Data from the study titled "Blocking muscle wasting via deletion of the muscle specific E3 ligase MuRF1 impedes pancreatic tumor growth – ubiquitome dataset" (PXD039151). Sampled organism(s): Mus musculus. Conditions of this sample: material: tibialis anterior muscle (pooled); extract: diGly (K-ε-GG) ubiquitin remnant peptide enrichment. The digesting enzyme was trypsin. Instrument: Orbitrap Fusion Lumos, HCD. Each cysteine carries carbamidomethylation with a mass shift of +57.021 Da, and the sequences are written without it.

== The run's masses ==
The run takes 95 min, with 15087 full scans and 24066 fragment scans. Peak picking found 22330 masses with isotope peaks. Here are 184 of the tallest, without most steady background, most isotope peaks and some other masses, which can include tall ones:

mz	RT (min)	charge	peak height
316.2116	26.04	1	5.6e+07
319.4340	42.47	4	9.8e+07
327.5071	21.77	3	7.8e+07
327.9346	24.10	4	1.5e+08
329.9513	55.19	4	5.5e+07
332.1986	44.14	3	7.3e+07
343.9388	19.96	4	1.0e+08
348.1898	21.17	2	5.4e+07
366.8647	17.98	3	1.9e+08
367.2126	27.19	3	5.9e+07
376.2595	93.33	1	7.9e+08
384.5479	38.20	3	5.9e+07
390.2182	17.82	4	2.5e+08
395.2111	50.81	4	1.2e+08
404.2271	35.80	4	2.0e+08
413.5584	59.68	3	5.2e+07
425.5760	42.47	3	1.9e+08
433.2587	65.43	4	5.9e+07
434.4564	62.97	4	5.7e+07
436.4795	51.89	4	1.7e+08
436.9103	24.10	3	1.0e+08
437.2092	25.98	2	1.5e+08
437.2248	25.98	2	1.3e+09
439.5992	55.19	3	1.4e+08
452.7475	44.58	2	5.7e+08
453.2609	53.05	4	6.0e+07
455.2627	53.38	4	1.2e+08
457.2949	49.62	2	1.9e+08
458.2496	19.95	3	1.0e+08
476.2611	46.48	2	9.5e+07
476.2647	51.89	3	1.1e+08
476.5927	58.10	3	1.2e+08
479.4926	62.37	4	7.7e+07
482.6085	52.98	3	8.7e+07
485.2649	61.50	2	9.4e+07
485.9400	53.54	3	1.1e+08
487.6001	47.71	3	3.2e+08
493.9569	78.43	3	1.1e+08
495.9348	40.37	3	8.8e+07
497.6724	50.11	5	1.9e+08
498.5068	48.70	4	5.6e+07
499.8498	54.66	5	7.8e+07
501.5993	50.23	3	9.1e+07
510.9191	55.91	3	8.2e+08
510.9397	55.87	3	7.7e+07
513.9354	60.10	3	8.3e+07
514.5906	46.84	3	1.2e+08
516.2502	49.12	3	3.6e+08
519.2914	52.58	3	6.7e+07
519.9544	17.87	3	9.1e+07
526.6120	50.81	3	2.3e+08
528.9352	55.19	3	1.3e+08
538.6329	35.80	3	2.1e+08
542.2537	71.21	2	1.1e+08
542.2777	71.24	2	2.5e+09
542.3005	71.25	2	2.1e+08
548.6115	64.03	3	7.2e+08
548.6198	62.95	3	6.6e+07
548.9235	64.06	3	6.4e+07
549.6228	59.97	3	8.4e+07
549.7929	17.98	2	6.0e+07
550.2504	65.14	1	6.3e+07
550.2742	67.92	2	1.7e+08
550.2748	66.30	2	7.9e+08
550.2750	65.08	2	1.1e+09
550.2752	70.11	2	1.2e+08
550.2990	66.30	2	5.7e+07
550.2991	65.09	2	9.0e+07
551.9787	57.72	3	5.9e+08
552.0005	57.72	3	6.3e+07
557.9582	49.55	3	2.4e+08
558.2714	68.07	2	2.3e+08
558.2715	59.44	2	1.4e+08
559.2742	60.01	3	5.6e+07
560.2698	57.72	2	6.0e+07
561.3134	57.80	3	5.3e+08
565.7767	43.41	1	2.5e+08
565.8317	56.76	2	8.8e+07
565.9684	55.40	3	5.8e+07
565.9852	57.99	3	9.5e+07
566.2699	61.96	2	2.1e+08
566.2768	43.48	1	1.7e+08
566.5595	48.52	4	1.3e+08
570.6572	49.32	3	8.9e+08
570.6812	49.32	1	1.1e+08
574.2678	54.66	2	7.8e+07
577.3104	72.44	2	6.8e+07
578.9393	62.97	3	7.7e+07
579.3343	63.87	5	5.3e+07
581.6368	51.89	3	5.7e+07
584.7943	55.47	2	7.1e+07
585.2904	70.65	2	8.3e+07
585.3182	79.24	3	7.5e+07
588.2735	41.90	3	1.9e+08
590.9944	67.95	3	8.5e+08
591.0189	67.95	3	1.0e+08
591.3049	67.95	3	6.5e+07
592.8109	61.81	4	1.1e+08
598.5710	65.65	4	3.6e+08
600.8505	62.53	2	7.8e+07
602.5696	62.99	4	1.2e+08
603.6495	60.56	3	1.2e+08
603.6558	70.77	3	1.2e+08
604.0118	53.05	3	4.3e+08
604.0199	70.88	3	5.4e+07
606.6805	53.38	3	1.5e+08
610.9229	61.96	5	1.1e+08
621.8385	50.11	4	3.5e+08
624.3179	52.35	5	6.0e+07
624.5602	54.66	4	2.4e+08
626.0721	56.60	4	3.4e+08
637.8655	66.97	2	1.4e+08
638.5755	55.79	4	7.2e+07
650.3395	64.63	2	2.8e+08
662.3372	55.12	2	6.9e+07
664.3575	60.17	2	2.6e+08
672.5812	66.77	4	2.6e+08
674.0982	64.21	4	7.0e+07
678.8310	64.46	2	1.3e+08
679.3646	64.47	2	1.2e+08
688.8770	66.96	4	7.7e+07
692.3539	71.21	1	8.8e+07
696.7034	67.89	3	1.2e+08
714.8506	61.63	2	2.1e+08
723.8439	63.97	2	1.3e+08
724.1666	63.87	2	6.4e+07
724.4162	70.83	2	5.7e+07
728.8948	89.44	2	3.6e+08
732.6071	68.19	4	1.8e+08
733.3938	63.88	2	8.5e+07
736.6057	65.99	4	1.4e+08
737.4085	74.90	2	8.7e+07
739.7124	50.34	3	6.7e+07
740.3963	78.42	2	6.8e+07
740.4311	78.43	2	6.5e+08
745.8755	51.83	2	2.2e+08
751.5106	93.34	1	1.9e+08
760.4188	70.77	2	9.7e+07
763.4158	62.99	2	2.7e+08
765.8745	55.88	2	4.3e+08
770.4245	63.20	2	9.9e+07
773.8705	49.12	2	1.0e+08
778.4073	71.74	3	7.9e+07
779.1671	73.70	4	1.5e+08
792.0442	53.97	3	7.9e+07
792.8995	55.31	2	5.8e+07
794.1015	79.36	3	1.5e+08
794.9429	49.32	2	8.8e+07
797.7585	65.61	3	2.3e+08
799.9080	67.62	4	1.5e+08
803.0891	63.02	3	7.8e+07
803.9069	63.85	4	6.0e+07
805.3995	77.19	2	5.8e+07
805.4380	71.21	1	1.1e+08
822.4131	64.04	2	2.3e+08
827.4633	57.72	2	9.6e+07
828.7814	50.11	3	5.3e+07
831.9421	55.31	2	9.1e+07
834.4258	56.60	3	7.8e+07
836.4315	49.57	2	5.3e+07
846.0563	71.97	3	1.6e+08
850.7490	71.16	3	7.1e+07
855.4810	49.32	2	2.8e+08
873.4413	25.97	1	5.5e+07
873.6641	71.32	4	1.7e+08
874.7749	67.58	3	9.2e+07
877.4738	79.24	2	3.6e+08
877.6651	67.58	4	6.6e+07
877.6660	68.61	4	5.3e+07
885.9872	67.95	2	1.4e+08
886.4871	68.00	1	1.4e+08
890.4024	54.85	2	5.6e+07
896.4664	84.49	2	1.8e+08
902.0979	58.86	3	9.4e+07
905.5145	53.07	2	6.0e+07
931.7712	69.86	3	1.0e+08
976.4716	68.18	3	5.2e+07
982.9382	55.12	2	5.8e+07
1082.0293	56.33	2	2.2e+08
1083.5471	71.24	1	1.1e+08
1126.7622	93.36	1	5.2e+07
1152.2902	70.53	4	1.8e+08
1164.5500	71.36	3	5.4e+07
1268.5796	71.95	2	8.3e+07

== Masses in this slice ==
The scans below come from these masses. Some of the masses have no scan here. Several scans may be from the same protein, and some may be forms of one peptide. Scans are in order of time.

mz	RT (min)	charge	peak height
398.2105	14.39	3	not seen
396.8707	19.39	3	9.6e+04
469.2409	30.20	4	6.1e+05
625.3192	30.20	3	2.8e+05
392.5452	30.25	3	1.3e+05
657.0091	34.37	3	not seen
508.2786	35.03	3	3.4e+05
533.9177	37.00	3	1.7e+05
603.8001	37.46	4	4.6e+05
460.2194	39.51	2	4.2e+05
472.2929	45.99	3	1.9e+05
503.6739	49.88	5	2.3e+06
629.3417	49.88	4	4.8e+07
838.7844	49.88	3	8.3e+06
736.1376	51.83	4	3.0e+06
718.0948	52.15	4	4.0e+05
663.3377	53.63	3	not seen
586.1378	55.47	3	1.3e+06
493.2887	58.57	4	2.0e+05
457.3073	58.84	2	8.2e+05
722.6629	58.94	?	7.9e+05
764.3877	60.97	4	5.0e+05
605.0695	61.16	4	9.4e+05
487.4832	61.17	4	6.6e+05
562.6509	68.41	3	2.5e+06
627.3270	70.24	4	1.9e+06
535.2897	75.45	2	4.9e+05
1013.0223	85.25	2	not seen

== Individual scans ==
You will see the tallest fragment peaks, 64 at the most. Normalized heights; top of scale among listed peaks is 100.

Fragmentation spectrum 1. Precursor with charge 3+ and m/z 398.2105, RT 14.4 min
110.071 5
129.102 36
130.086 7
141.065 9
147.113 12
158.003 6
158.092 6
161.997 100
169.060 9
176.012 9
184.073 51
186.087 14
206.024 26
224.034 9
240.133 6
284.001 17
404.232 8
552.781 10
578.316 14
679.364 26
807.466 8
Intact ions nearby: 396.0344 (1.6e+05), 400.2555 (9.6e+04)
Rank 1: ANAEKTSGSSIK, probability 0.90
Protein: ATP synthase F(1) complex subunit epsilon, mitochondrial (Atp5f1e, P56382)
Annotated peaks: y1+ at 147.11, y6+ at 578.32, y7+ at 679.36, y8+ at 807.47, y8++ at 404.23, b2+ at 186.09, y1-H2O+ at 129.10, y1-NH3+ at 130.09, y11-NH3++ at 552.78, b2-NH3+ at 169.06, a2+ at 158.09

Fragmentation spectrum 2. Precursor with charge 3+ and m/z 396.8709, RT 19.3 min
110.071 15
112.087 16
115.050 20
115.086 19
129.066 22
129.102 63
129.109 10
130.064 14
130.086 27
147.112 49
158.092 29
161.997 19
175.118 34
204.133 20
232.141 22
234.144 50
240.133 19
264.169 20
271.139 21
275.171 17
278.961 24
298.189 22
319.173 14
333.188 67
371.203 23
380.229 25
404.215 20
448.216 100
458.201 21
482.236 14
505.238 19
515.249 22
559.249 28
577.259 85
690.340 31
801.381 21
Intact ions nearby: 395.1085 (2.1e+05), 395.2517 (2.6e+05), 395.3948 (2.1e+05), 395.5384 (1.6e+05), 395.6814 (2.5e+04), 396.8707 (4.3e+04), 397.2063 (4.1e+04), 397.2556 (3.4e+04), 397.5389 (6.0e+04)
Rank 1: KGFDGTPGGPGAK, probability 0.90
Protein: Collagen alpha-3(IV) chain (Col4a3, Q9QZS0)
Annotated peaks: y1+ at 147.11, y3+ at 275.17, b3+ at 333.19, b4+ at 448.22, b5+ at 505.24, y1-H2O+ at 129.10, y1-NH3+ at 130.09, b3-H2O++ at 158.09

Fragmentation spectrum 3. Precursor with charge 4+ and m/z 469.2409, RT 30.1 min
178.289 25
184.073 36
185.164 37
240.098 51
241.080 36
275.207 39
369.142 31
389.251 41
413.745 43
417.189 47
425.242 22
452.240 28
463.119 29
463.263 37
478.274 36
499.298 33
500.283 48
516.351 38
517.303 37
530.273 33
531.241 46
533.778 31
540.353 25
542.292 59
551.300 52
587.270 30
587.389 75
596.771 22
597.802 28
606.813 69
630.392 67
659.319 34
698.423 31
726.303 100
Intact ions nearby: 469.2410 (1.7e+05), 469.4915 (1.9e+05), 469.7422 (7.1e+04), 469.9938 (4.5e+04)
Rank 1: CKQLEEEQQALQK[GG]K, probability 0.95
Protein: Tropomyosin beta chain (Tpm2, P58774)
Annotated peaks: y2+ at 389.25, y3+ at 517.30, y4+ at 630.39, b3+ at 417.19, b4+ at 530.27, b5+ at 659.32, b9++ at 587.27, y3-H2O+ at 499.30, y3-NH3+ at 500.28

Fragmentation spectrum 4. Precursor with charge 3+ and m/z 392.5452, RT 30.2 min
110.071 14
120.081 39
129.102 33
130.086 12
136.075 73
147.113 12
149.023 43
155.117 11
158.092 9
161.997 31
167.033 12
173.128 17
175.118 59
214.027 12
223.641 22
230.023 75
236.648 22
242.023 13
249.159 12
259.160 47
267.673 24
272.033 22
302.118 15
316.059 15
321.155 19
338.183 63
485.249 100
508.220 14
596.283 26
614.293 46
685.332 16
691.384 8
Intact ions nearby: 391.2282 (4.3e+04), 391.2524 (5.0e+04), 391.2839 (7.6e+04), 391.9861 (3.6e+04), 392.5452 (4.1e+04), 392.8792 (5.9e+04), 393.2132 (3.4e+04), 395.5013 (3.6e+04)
Rank 1: KKAYAEFYR, probability 0.99
Protein: Cytochrome c oxidase subunit 6C (Cox6c, Q9CPQ1)
Annotated peaks: y1+ at 175.12, y2+ at 338.18, y3+ at 485.25, y4+ at 614.29, y5+ at 685.33, b2++ at 129.10, b6+ at 691.38, y1-NH3+ at 158.09, y2-NH3+ at 321.16, y4-H2O+ at 596.28, Imm-F at 120.08, Imm-Y at 136.08

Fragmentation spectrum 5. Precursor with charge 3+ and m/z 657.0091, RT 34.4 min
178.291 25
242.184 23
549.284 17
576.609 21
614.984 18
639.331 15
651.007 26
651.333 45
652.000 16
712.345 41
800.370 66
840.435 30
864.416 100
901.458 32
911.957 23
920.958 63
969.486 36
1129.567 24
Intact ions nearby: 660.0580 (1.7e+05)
Rank 1: KLKGTEDEVEKYSESVK, probability 0.99
Protein: Tropomyosin beta chain (Tpm2, P58774)
Annotated peaks: y5+ at 549.28, y6+ at 712.35, y7+ at 840.44, y8+ at 969.49, y14++ at 800.37, y15++ at 864.42, y15+++ at 576.61, y16++ at 920.96, b2+ at 242.18, b8+ at 901.46, b10+ at 1129.57, b16++ at 911.96, parent-H2O+++ at 651.01, parent-NH3+++ at 651.33

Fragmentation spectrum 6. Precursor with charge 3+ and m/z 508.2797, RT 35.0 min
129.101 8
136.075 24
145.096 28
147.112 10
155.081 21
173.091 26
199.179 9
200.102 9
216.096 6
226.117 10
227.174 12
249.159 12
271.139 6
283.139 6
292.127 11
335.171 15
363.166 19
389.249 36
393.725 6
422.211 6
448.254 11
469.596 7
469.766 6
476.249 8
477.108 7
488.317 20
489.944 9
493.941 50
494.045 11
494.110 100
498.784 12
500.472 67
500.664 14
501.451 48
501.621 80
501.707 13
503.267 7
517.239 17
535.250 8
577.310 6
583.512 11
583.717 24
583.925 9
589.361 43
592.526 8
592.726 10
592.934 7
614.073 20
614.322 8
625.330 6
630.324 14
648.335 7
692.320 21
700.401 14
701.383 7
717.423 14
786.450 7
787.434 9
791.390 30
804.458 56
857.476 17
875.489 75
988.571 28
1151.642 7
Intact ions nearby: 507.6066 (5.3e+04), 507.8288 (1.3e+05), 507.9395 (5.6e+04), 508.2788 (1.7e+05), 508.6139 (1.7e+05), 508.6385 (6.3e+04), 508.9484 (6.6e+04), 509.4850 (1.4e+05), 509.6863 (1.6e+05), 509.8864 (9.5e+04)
Rank 1: ATAGAYIASQTVK[GG]K, probability 0.99
Protein: Proteasome subunit beta type-5 (Psmb5, O55234)
Annotated peaks: y1+ at 147.11, y2+ at 389.25, y3+ at 488.32, y4+ at 589.36, y5+ at 717.42, y6+ at 804.46, y7+ at 875.49, y8+ at 988.57, y9+ at 1151.64, b2+ at 173.09, b6+ at 535.25, b7+ at 648.34, y1-H2O+ at 129.10, y5-NH3+ at 700.40, y6-H2O+ at 786.45, y6-NH3+ at 787.43, y6-H2O++ at 393.73, y7-H2O+ at 857.48, b2-H2O+ at 155.08, b3-H2O+ at 226.12, b4-H2O+ at 283.14, b6-H2O+ at 517.24, b7-H2O+ at 630.32, a2+ at 145.10, int(AGA) at 200.10, int(SQ) at 216.10, int(GAY) at 292.13, int(AGAY) at 363.17, Imm-Y at 136.08

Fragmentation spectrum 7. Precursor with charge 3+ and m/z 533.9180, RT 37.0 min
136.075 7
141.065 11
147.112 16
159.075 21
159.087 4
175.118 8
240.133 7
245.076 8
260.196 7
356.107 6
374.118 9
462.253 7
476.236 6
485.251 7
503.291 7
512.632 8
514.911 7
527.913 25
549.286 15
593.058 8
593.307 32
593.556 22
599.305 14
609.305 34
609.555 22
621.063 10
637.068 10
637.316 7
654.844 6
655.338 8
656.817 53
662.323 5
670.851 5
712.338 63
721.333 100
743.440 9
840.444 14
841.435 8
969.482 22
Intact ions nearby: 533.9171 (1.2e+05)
Relative to scan 5, this peptide measures about 369.27 Da lighter. The peaks in common include scan 5's y5+, y6+, y7+ and y8+.
Rank 1: GTEDEVEKYSESVK, probability 0.99
Protein: Tropomyosin beta chain (Tpm2, P58774)
Annotated peaks: y1+ at 147.11, y4+ at 462.25, y5+ at 549.29, y6+ at 712.34, y7+ at 840.44, y8+ at 969.48, y8++ at 485.25, y10++ at 599.31, y11++ at 656.82, y12++ at 721.33, y13+++ at 514.91, b2+ at 159.08, y8-H2O++ at 476.24, b2-H2O+ at 141.07, parent-H2O+++ at 527.91, int(ED) at 245.08, int(EDE-H2O) at 356.11, int(EDE) at 374.12, Imm-Y at 136.08

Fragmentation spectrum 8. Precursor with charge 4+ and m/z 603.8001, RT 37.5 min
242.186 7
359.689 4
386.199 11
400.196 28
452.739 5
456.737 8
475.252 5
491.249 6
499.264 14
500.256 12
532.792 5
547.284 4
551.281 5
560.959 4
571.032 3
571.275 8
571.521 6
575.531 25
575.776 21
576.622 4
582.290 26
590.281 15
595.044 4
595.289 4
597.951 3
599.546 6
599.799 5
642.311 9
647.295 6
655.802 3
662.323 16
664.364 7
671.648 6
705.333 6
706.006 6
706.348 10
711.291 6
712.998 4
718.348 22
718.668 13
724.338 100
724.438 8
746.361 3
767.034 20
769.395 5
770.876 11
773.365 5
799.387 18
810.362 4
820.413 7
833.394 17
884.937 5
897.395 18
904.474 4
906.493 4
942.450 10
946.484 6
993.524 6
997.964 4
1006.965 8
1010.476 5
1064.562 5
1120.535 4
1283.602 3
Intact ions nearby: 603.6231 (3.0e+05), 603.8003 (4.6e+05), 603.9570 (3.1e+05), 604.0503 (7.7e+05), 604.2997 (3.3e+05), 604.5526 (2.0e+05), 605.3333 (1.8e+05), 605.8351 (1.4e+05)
Rank 1: LKGTEDEVEKYSESVKDAQEK, probability 0.99
Protein: Tropomyosin beta chain (Tpm2, P58774)
Annotated peaks: y4+ at 475.25, y5+ at 590.28, y6++ at 359.69, y8+ at 904.47, y8++ at 452.74, y10+ at 1120.54, y11+ at 1283.60, y11++ at 642.31, y12++ at 706.35, y13++ at 770.88, y14++ at 820.41, y14+++ at 547.28, y15++ at 884.94, y16++ at 942.45, y17++ at 1006.97, y17+++ at 671.65, y18+++ at 705.33, y19+++ at 724.34, y20+++ at 767.03, y20++++ at 575.53, b2+ at 242.19, b7+ at 773.37, y3-H2O+ at 386.20, y17-H2O++ at 997.96, parent-NH3++++ at 599.55, y20++++ M+1 at 575.78, parent-NH3++++ M+1 at 599.80
Looks chimeric with: NRLDYHISVQNM[Oxidation]M[Oxidation]R/3 at m/z 603.62, with b4+ at 499.26, b5+ at 662.32, y5+ at 711.29, b6+ at 799.39, y6+ at 810.36, y7+ at 897.40, y8+ at 1010.48

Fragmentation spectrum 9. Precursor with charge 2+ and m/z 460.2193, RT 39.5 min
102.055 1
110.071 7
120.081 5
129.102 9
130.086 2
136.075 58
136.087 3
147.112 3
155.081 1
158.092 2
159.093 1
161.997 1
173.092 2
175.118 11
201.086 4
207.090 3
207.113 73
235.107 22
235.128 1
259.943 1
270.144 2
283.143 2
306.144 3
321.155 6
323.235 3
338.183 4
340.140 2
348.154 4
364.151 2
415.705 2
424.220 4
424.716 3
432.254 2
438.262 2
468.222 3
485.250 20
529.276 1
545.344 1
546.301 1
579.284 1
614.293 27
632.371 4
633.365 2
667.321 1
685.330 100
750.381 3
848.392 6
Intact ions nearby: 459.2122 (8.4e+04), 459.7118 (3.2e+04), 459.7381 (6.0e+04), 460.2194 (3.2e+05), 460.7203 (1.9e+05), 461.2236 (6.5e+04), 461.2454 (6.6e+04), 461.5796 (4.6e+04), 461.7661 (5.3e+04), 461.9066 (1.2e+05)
Against scan 4, the neutral mass is about 256.19 Da lighter. The peaks in common include scan 4's y1+, y2+, y3+, y4+ and y5+.
Rank 1: AYAEFYR, probability 0.99
Protein: Cytochrome c oxidase subunit 6C (Cox6c, Q9CPQ1)
Annotated peaks: y1+ at 175.12, y2+ at 338.18, y3+ at 485.25, y4+ at 614.29, y5+ at 685.33, y6+ at 848.39, b2+ at 235.11, b3+ at 306.14, y1-NH3+ at 158.09, y2-NH3+ at 321.16, y3-NH3+ at 468.22, y5-H2O+ at 667.32, a2+ at 207.11, int(AE-CO) at 173.09, int(AE) at 201.09, int(AEF) at 348.15, int(YAE) at 364.15, Imm-E at 102.06, Imm-F at 120.08, Imm-Y at 136.08

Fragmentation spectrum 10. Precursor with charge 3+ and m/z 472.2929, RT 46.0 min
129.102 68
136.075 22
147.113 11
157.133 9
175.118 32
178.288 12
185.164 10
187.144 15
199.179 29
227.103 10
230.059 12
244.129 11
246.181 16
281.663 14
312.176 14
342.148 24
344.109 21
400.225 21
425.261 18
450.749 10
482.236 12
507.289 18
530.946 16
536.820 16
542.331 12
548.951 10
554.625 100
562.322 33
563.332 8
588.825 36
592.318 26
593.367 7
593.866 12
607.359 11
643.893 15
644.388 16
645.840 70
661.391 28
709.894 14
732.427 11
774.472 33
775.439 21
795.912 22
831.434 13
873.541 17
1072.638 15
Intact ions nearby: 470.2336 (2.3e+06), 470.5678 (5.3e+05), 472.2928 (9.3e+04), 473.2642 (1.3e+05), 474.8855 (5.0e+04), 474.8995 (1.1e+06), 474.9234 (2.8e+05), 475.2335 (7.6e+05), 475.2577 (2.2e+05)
Rank 1: KTIAQVLVHLHR, probability 0.99
Protein: Gamma-soluble NSF attachment protein (Napg, Q9CWZ7)
Annotated peaks: y1+ at 175.12, y2+ at 312.18, y3+ at 425.26, y4+ at 562.32, y4++ at 281.66, y5+ at 661.39, y6+ at 774.47, y7+ at 873.54, y9+ at 1072.64, y9++ at 536.82, y10++ at 593.37, y11++ at 643.89, b5+ at 542.33

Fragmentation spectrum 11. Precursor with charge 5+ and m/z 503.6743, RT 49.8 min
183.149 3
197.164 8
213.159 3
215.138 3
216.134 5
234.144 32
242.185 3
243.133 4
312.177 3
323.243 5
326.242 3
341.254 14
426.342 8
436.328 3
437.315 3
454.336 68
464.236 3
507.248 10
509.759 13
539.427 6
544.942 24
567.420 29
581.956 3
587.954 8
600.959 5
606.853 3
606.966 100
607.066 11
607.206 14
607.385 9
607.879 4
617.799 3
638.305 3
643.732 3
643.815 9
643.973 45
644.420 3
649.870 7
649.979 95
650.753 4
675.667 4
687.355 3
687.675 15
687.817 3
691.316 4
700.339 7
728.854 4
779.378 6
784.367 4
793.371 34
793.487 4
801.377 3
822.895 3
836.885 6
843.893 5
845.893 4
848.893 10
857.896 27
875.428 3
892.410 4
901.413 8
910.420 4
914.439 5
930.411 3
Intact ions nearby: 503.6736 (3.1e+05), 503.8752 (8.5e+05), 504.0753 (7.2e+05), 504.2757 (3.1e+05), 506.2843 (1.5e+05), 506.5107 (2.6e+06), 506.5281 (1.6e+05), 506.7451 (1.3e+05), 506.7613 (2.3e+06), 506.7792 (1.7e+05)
Rank 1: KLVILEGELERSEERAEVAESK, probability 0.99
Protein: Tropomyosin beta chain (Tpm2, P58774)
Annotated peaks: y2+ at 234.14, y9++ at 509.76, y11++ at 617.80, y12+++ at 464.24, y13+++ at 507.25, y14+++ at 544.94, y15+++ at 587.95, y16+++ at 606.97, y17+++ at 649.98, y18+++ at 687.68, b2+ at 242.19, b3+ at 341.25, b4+ at 454.34, b5+ at 567.42, y2-H2O+ at 216.13, b3-H2O+ at 323.24, b4-H2O+ at 436.33, b4-NH3+ at 437.32, a4+ at 426.34, a5+ at 539.43, int(LV) at 213.16, int(LE-CO) at 215.14, int(LE) at 243.13, int(LVI) at 326.24

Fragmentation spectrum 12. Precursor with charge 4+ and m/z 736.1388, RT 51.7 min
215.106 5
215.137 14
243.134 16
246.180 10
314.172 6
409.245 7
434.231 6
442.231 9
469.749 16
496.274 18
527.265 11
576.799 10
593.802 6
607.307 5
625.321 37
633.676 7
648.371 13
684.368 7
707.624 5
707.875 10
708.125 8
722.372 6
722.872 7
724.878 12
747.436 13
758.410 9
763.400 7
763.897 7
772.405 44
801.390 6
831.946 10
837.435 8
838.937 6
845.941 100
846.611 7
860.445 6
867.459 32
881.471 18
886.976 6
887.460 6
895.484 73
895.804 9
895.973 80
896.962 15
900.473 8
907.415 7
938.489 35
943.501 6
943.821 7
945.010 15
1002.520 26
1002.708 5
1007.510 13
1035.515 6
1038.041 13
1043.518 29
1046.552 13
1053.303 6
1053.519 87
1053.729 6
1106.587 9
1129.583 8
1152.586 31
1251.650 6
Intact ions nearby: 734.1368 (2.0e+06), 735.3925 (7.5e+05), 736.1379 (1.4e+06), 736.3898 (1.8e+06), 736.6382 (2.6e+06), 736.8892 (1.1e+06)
Rank 1: IEAQNKPFDAKTSVFVAEPK[GG]ESYVK picked at isotope +2, probability 0.90
Protein: Myosin-8 (Myh8, P13542)
Annotated peaks: y2+ at 246.18, y3+ at 409.25, y4+ at 496.27, y5+ at 625.32, y6+ at 867.46, y6++ at 434.23, b2+ at 243.13, b3+ at 314.17, b4+ at 442.23, b6+ at 684.37, b9+ at 1043.52, b15++ at 838.94, b20+++ at 772.41, y5-H2O+ at 607.31, a2+ at 215.14

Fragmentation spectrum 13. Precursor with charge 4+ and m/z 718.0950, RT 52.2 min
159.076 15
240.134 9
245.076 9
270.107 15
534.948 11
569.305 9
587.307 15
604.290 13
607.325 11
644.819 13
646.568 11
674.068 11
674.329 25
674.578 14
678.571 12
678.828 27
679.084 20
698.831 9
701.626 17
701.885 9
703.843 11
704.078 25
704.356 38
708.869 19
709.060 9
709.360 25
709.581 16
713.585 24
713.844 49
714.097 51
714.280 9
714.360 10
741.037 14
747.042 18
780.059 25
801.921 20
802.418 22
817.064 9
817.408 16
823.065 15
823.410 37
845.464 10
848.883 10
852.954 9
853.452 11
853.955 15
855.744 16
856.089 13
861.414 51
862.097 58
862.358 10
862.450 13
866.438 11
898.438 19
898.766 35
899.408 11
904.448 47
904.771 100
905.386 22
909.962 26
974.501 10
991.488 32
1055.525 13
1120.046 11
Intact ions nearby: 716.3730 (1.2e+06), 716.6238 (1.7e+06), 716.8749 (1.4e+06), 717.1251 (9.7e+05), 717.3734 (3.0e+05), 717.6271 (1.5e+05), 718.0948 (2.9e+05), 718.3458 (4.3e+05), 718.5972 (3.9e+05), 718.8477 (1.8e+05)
Rank 1: GTEDEVEKYSESVKDAQEKLEQAEK, probability 0.99
Protein: Tropomyosin beta chain (Tpm2, P58774)
Annotated peaks: y5+ at 604.29, y7+ at 845.46, y8+ at 974.50, y10++ at 587.31, y11++ at 644.82, y12++ at 708.87, y14++ at 801.92, y14+++ at 534.95, y15++ at 866.44, y16++ at 909.96, y17++ at 991.49, y18++ at 1055.53, y19++ at 1120.05, y19+++ at 747.04, y20+++ at 780.06, y21+++ at 823.07, y22+++ at 861.41, y23+++ at 904.45, y23++++ at 678.57, b2+ at 159.08, b15++ at 848.88, b3-H2O+ at 270.11, parent-H2O++++ at 713.59, parent-NH3++++ at 713.84, parent-NH3++++ M+1 at 714.10, y14++ M+1 at 802.42

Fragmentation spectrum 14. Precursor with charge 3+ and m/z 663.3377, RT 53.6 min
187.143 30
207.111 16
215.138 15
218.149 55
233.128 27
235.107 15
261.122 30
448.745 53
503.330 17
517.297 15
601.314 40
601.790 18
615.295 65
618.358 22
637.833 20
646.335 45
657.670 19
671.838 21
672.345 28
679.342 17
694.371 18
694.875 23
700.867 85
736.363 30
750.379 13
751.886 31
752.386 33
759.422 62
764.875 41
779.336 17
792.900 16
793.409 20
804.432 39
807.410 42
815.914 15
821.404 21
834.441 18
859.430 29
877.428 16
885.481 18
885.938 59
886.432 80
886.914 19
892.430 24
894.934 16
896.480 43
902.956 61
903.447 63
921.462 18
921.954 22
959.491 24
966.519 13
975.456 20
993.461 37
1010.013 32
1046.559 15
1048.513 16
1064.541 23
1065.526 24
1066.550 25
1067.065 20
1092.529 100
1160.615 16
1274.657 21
Rank 1: ADSGRYELTVHLEGLEAK, probability 0.99
Protein: Myosin-binding protein H (Mybph, P70402)
Annotated peaks: y2+ at 218.15, y5+ at 517.30, y6+ at 646.34, y7+ at 759.42, y8+ at 896.48, y8++ at 448.75, y16+++ at 601.31, b7+ at 779.34, b8+ at 892.43, b9+ at 993.46, b10+ at 1092.53, b11++ at 615.30, b12++ at 671.84, b13++ at 736.36, b14++ at 764.88, b15++ at 821.40, b16++ at 885.94, b17++ at 921.46, b5-H2O++ at 235.11, b9-H2O+ at 975.46, b16-NH3++ at 877.43, a10+ at 1064.54, parent-NH3+++ at 657.67, b12++ M+1 at 672.35, b16++ M+1 at 886.43

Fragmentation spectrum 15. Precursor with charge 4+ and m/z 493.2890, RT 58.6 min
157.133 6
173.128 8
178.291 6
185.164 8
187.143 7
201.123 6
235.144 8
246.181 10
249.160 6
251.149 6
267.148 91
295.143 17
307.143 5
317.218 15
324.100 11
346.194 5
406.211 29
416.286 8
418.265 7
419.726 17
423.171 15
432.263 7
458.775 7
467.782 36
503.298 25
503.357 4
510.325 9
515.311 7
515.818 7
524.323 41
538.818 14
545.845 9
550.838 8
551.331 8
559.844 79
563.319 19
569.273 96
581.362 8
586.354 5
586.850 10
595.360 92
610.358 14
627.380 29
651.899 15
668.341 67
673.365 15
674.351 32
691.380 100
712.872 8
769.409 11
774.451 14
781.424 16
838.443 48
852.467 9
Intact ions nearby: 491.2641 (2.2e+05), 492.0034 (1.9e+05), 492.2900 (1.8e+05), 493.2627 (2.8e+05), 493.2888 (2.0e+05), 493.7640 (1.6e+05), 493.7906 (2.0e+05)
Rank 1: KRLHNTIALAALVYCVK, probability 0.99
Protein: Transmembrane protein 11, mitochondrial (Tmem11, Q8BK08)
Annotated peaks: y2+ at 246.18, y3+ at 406.21, y4+ at 569.27, y5+ at 668.34, y6+ at 781.42, y7+ at 852.47, b7++ at 432.26, b8++ at 467.78, b9++ at 524.32, b10++ at 559.84, b11++ at 595.36, b12++ at 651.90, b8-H2O++ at 458.78, b10-H2O++ at 550.84, b10-NH3++ at 551.33, b11-H2O++ at 586.35, b11-NH3++ at 586.85, b14-NH3++ at 774.45, int(LH) at 251.15, int(YC) at 324.10, int(VYC) at 423.17
Looks chimeric with: FFQM[Oxidation]VGLK/2 at m/z 493.26, with b2+ at 295.14, y3+ at 317.22, y4+ at 416.29, y5+ at 563.32, y6+ at 691.38, y7+ at 838.44

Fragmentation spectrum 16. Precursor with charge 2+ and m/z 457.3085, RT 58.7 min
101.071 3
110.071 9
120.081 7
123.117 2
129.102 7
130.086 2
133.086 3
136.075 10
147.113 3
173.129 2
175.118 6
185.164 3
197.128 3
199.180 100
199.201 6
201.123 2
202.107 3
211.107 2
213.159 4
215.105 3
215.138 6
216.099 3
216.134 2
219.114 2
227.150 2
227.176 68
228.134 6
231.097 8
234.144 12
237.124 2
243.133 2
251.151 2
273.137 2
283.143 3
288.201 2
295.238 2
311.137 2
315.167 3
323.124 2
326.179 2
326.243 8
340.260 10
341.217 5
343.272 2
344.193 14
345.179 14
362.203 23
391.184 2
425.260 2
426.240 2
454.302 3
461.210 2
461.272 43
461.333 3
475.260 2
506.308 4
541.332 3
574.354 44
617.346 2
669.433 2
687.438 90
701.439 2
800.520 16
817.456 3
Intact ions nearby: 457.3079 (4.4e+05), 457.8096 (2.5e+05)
Rank 1: LLLLVQSK, probability 0.99
Protein: Nucleolar protein 3 (Nol3, Q9D1X0)
Annotated peaks: y1+ at 147.11, y2+ at 234.14, y3+ at 362.20, y4+ at 461.27, y5+ at 574.35, y6+ at 687.44, y7+ at 800.52, b2+ at 227.18, b3+ at 340.26, y1-H2O+ at 129.10, y1-NH3+ at 130.09, y2-H2O+ at 216.13, y3-H2O+ at 344.19, y3-NH3+ at 345.18, y6-H2O+ at 669.43, a2+ at 199.18, int(LV-CO) at 185.16, int(LV) at 213.16, int(QS) at 216.10, int(VQ) at 228.13, int(VQS) at 315.17, int(LLV) at 326.24, int(LVQ) at 341.22, int(LLVQ) at 454.30, Imm-Q at 101.07

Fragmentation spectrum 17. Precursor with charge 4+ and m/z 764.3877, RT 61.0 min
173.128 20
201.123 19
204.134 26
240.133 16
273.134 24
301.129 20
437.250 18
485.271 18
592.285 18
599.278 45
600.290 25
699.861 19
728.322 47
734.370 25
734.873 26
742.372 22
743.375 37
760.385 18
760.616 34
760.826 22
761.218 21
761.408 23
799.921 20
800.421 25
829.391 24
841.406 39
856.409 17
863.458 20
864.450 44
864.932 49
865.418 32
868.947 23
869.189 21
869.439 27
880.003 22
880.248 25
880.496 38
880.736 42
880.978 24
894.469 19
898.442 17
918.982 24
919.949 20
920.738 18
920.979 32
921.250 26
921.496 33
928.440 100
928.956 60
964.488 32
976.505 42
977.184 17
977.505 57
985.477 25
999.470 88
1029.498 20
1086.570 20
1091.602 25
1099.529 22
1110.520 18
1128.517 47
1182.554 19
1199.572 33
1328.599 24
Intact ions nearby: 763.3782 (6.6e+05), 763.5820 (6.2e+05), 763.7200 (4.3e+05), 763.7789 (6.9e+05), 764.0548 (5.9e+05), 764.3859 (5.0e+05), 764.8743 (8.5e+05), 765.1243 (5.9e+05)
Rank 1: QLEVEK[GG]LELQSALEEAEASLEHEEGK picked at isotope +2, probability 0.90
Protein: Myosin-6 (Myh6, Q02566)
Annotated peaks: y2+ at 204.13, y5+ at 599.28, y6+ at 728.32, y7+ at 841.41, y8+ at 928.44, y9+ at 999.47, y10+ at 1128.52, y11+ at 1199.57, y11++ at 600.29, y12+ at 1328.60, y18++ at 985.48, y10-H2O+ at 1110.52, int(EK[GG]L) at 485.27

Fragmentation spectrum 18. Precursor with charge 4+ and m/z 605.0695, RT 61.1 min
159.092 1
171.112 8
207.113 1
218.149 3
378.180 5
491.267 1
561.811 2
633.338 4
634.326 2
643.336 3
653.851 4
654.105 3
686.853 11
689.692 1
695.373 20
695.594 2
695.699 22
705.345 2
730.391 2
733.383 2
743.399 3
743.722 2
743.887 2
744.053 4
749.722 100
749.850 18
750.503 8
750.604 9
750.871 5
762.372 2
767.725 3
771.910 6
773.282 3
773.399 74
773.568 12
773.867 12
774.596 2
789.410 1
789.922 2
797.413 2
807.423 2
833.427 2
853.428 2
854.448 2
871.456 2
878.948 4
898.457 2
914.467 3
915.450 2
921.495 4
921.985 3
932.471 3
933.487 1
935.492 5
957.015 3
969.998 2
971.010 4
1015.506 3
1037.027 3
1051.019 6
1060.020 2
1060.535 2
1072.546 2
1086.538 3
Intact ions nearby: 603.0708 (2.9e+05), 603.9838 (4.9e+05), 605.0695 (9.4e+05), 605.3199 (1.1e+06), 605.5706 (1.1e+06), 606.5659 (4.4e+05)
Rank 1: VAYWRQAGLSYIRFSQICAK, probability 0.99
Protein: ATP synthase F(1) complex subunit epsilon, mitochondrial (Atp5f1e, P56382)
Annotated peaks: y2+ at 218.15, y3+ at 378.18, y4+ at 491.27, y7+ at 853.43, y9++ at 561.81, y10++ at 643.34, y11++ at 686.85, y12++ at 743.40, y13++ at 771.91, y14++ at 807.42, y15++ at 871.46, y16+++ at 633.34, y17+++ at 695.37, y18+++ at 749.72, y19+++ at 773.40, b2+ at 171.11, b8+ at 932.47, y10-H2O++ at 634.33, b8-H2O+ at 914.47, b8-NH3+ at 915.45, Imm-W at 159.09

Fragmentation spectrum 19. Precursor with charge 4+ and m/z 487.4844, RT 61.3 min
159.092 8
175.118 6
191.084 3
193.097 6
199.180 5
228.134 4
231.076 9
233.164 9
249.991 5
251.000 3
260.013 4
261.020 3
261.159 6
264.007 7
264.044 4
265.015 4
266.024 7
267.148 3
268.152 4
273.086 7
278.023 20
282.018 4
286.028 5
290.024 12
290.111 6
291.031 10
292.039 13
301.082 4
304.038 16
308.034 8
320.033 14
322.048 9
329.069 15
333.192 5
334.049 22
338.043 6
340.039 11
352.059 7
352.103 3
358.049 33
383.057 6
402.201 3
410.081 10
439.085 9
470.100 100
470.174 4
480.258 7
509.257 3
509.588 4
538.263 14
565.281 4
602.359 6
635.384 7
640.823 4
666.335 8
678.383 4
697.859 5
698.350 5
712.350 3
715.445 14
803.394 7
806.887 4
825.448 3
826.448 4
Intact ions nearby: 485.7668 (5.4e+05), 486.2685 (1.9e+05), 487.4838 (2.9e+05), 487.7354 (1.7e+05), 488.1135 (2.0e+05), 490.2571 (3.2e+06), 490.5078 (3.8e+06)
Rank 1: NGYSMNHQVIHWFWK, probability 0.90
Protein: E3 ubiquitin-protein ligase NEDD4 (Nedd4, P46935)
Annotated peaks: y2+ at 333.19, y3+ at 480.26, y4+ at 666.34, y5+ at 803.39, y5++ at 402.20, y10++ at 697.86, y11+++ at 509.26, y12++ at 806.89, y12+++ at 538.26, Imm-W at 159.09, y11+++ M+1 at 509.59

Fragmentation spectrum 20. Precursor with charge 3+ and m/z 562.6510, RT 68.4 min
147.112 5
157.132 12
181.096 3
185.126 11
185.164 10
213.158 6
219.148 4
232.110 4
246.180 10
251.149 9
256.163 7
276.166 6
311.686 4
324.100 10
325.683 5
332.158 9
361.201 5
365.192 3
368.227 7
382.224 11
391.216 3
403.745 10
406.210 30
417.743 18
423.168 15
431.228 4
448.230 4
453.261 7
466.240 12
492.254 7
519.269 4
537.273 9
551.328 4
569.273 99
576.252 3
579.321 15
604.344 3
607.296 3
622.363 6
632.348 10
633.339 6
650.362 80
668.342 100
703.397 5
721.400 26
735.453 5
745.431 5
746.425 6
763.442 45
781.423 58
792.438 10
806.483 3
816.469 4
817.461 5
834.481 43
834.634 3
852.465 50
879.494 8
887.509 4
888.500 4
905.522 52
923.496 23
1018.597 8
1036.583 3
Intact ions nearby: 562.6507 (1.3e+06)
Relative to scan 15, this peptide measures about 284.20 Da lighter. Recurring here: that scan's y2+, y3+, y4+, y5+, y6+ and y7+. Moved by the same mass, divided by the ion's charge: scan 15's b8++ to 325.68 (b6++ here), b9++ to 382.22 (b7++ here), b10++ to 417.74 (b8++ here), b11++ to 453.26 (b9++ here).
Rank 1: LHNTIALAALVYCVK, probability 0.99
Protein: Transmembrane protein 11, mitochondrial (Tmem11, Q8BK08)
Annotated peaks: y1+ at 147.11, y2+ at 246.18, y3+ at 406.21, y4+ at 569.27, y5+ at 668.34, y6+ at 781.42, y6++ at 391.22, y7+ at 852.47, y8+ at 923.50, y9+ at 1036.58, b2+ at 251.15, b3+ at 365.19, b4+ at 466.24, b5+ at 579.32, b6+ at 650.36, b6++ at 325.68, b7+ at 763.44, b7++ at 382.22, b8+ at 834.48, b8++ at 417.74, b9+ at 905.52, b9++ at 453.26, b10+ at 1018.60, b4-H2O+ at 448.23, b6-H2O+ at 632.35, b6-NH3+ at 633.34, b7-H2O+ at 745.43, b7-NH3+ at 746.43, b8-H2O+ at 816.47, b8-NH3+ at 817.46, b9-H2O+ at 887.51, a5+ at 551.33, a6+ at 622.36, a7+ at 735.45, a8+ at 806.48, int(IA-CO) at 157.13, int(IA) at 185.13, int(LV-CO) at 185.16, int(LV) at 213.16, int(ALA) at 256.16, int(YC) at 324.10, int(VYC) at 423.17

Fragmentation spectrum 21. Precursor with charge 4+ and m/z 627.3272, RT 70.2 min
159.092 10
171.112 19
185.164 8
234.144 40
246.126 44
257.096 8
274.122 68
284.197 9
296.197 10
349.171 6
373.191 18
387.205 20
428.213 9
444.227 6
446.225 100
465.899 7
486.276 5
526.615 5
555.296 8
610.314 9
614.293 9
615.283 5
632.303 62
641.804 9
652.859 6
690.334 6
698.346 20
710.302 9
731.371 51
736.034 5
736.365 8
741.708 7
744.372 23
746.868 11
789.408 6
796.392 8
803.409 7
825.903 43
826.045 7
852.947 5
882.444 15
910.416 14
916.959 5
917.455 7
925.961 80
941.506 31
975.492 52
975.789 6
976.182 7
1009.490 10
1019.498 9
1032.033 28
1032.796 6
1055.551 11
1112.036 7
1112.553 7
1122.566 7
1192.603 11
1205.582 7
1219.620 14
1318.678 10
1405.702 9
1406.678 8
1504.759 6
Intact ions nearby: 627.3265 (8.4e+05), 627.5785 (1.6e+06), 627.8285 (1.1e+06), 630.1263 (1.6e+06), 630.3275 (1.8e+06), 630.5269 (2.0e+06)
Rank 1: GIICLVSIYGTHHNPIVWPDSK, probability 0.99
Protein: Cytochrome P450, family 4, subfamily f, polypeptide 39 (Cyp4f39, Q8BGU0)
Annotated peaks: y2+ at 234.14, y3+ at 349.17, y4+ at 446.23, y5+ at 632.30, y6+ at 731.37, y8+ at 941.51, y9+ at 1055.55, y10+ at 1192.60, y13++ at 744.37, y14++ at 825.90, y15++ at 882.44, y16++ at 925.96, y17++ at 975.49, y18++ at 1032.03, y19+++ at 741.71, b2+ at 171.11, b3+ at 284.20, b4+ at 444.23, y4-H2O+ at 428.21, y5-H2O+ at 614.29, y16-H2O++ at 916.96, y16-NH3++ at 917.46, int(IC-CO) at 246.13, int(IC) at 274.12, int(CLV) at 373.19, int(IIC) at 387.21, int(ICLV) at 486.28, Imm-W at 159.09

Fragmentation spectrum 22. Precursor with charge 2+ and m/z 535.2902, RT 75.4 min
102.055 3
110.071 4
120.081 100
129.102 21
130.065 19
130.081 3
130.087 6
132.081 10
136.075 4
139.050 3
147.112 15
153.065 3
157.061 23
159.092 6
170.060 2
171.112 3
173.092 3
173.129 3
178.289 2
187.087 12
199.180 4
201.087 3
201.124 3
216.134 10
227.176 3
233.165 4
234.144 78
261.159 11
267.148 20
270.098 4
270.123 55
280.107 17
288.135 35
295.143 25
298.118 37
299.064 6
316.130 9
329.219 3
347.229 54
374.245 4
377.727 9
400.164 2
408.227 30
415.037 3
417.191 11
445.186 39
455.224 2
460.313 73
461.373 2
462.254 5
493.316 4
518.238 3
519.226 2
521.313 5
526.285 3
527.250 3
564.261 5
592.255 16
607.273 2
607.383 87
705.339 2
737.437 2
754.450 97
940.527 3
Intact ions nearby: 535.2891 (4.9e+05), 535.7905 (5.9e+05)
Rank 1: EWFFLISK, probability 0.90 or EWFFLLSK, probability 0.05
Protein: E3 ubiquitin-protein ligase NEDD4 (Nedd4, P46935) (or a close relative)
Annotated peaks under the best match: y1+ at 147.11, y2+ at 234.14, y3+ at 347.23, y4+ at 460.31, y5+ at 607.38, y6+ at 754.45, y6++ at 377.73, y7+ at 940.53, b2+ at 316.13, y1-H2O+ at 129.10, y1-NH3+ at 130.09, y2-H2O+ at 216.13, y3-H2O+ at 329.22, y7-NH3++ at 462.25, b2-H2O+ at 298.12, b3-H2O+ at 445.19, b4-H2O+ at 592.26, b5-H2O+ at 705.34, a1+ at 102.06, a2+ at 288.14, parent-H2O++ at 526.29, int(IS-CO) at 173.13, int(LI-CO) at 199.18, int(IS) at 201.12, int(LI) at 227.18, int(FL-CO) at 233.17, int(FL) at 261.16, int(FF-CO) at 267.15, int(FF) at 295.14, int(FLI) at 374.25, int(FFL) at 408.23, int(FFLI) at 521.31, Imm-F at 120.08, Imm-W at 159.09

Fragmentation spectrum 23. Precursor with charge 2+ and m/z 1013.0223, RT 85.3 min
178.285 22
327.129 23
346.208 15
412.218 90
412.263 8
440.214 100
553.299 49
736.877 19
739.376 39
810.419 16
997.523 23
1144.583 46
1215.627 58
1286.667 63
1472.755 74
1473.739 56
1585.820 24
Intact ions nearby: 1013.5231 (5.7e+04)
Rank 1: [Gln->pyro-Glu]-QTNIIWAAFCAGHLIAQK, probability 0.90
Protein: Dol-P-Glc:Glc(2)Man(9)GlcNAc(2)-PP-Dol alpha-1,2-glucosyltransferase (Alg10b, Q3UGP8)
Annotated peaks: y3+ at 346.21, y9+ at 997.52, y10+ at 1144.58, y11+ at 1215.63, y12+ at 1286.67, y13+ at 1472.76, y13++ at 736.88, y14+ at 1585.82, b3+ at 327.13, b4+ at 440.21, b5+ at 553.30, b6+ at 739.38, b7+ at 810.42, a4+ at 412.22

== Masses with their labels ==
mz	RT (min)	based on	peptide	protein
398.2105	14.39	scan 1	ANAEKTSGSSIK	Atp5f1e
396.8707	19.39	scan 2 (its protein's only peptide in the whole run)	KGFDGTPGGPGAK	Col4a3 (rests on one peptide)
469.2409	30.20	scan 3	CKQLEEEQQALQK[GG]K	Tpm2
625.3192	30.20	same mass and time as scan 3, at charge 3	CKQLEEEQQALQK[GG]K	Tpm2
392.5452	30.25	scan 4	KKAYAEFYR	Cox6c
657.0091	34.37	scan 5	KLKGTEDEVEKYSESVK	Tpm2
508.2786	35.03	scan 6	ATAGAYIASQTVK[GG]K	Psmb5
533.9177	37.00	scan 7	GTEDEVEKYSESVK	Tpm2
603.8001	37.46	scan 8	LKGTEDEVEKYSESVKDAQEK	Tpm2
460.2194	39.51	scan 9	AYAEFYR	Cox6c
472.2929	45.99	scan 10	KTIAQVLVHLHR	Napg
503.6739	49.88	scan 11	KLVILEGELERSEERAEVAESK	Tpm2
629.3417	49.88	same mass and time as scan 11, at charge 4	KLVILEGELERSEERAEVAESK	Tpm2
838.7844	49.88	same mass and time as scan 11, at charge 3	KLVILEGELERSEERAEVAESK	Tpm2
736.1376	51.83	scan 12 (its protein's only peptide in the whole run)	IEAQNKPFDAKTSVFVAEPK[GG]ESYVK picked at isotope +2	Myh8 (rests on one peptide)
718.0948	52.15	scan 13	GTEDEVEKYSESVKDAQEKLEQAEK	Tpm2
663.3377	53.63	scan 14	ADSGRYELTVHLEGLEAK	Mybph
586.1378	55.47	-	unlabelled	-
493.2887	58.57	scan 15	KRLHNTIALAALVYCVK	Tmem11
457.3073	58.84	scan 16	LLLLVQSK	Nol3
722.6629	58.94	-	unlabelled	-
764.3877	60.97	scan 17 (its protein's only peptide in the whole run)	QLEVEK[GG]LELQSALEEAEASLEHEEGK picked at isotope +2	Myh6 (rests on one peptide)
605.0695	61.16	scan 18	VAYWRQAGLSYIRFSQICAK	Atp5f1e
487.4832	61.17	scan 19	NGYSMNHQVIHWFWK	Nedd4
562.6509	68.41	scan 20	LHNTIALAALVYCVK	Tmem11
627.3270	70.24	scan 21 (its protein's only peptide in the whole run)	GIICLVSIYGTHHNPIVWPDSK	Cyp4f39 (rests on one peptide)
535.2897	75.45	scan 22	EWFFLISK	Nedd4 (or a close relative)
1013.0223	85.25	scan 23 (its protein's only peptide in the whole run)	[Gln->pyro-Glu]-QTNIIWAAFCAGHLIAQK	Alg10b (rests on one peptide)

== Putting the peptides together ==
- Scans 1 and 18: 2 peptides of ATP synthase F(1) complex subunit epsilon, mitochondrial (Atp5f1e, P56382). These scans cover residues 2-21 and 33-44 of its 52 residues.
- Scans 3, 5, 7, 8, 11 and 13: 6 peptides of Tropomyosin beta chain (Tpm2, P58774). These scans cover residues 36-76 and 168-189 of its 284 residues.
- Scans 4 and 9: 2 peptides of Cytochrome c oxidase subunit 6C (Cox6c, Q9CPQ1). These scans cover residues 47-55 of its 76 residues.
- Scans 15 and 20: 2 peptides of Transmembrane protein 11, mitochondrial (Tmem11, Q8BK08). These scans cover residues 166-182 of its 190 residues.
- Scans 19 and 22: 2 peptides of E3 ubiquitin-protein ligase NEDD4 (Nedd4, P46935). These scans cover residues 578-585 and 783-797 of its 887 residues. 1 of the peptides could also come from a close relative.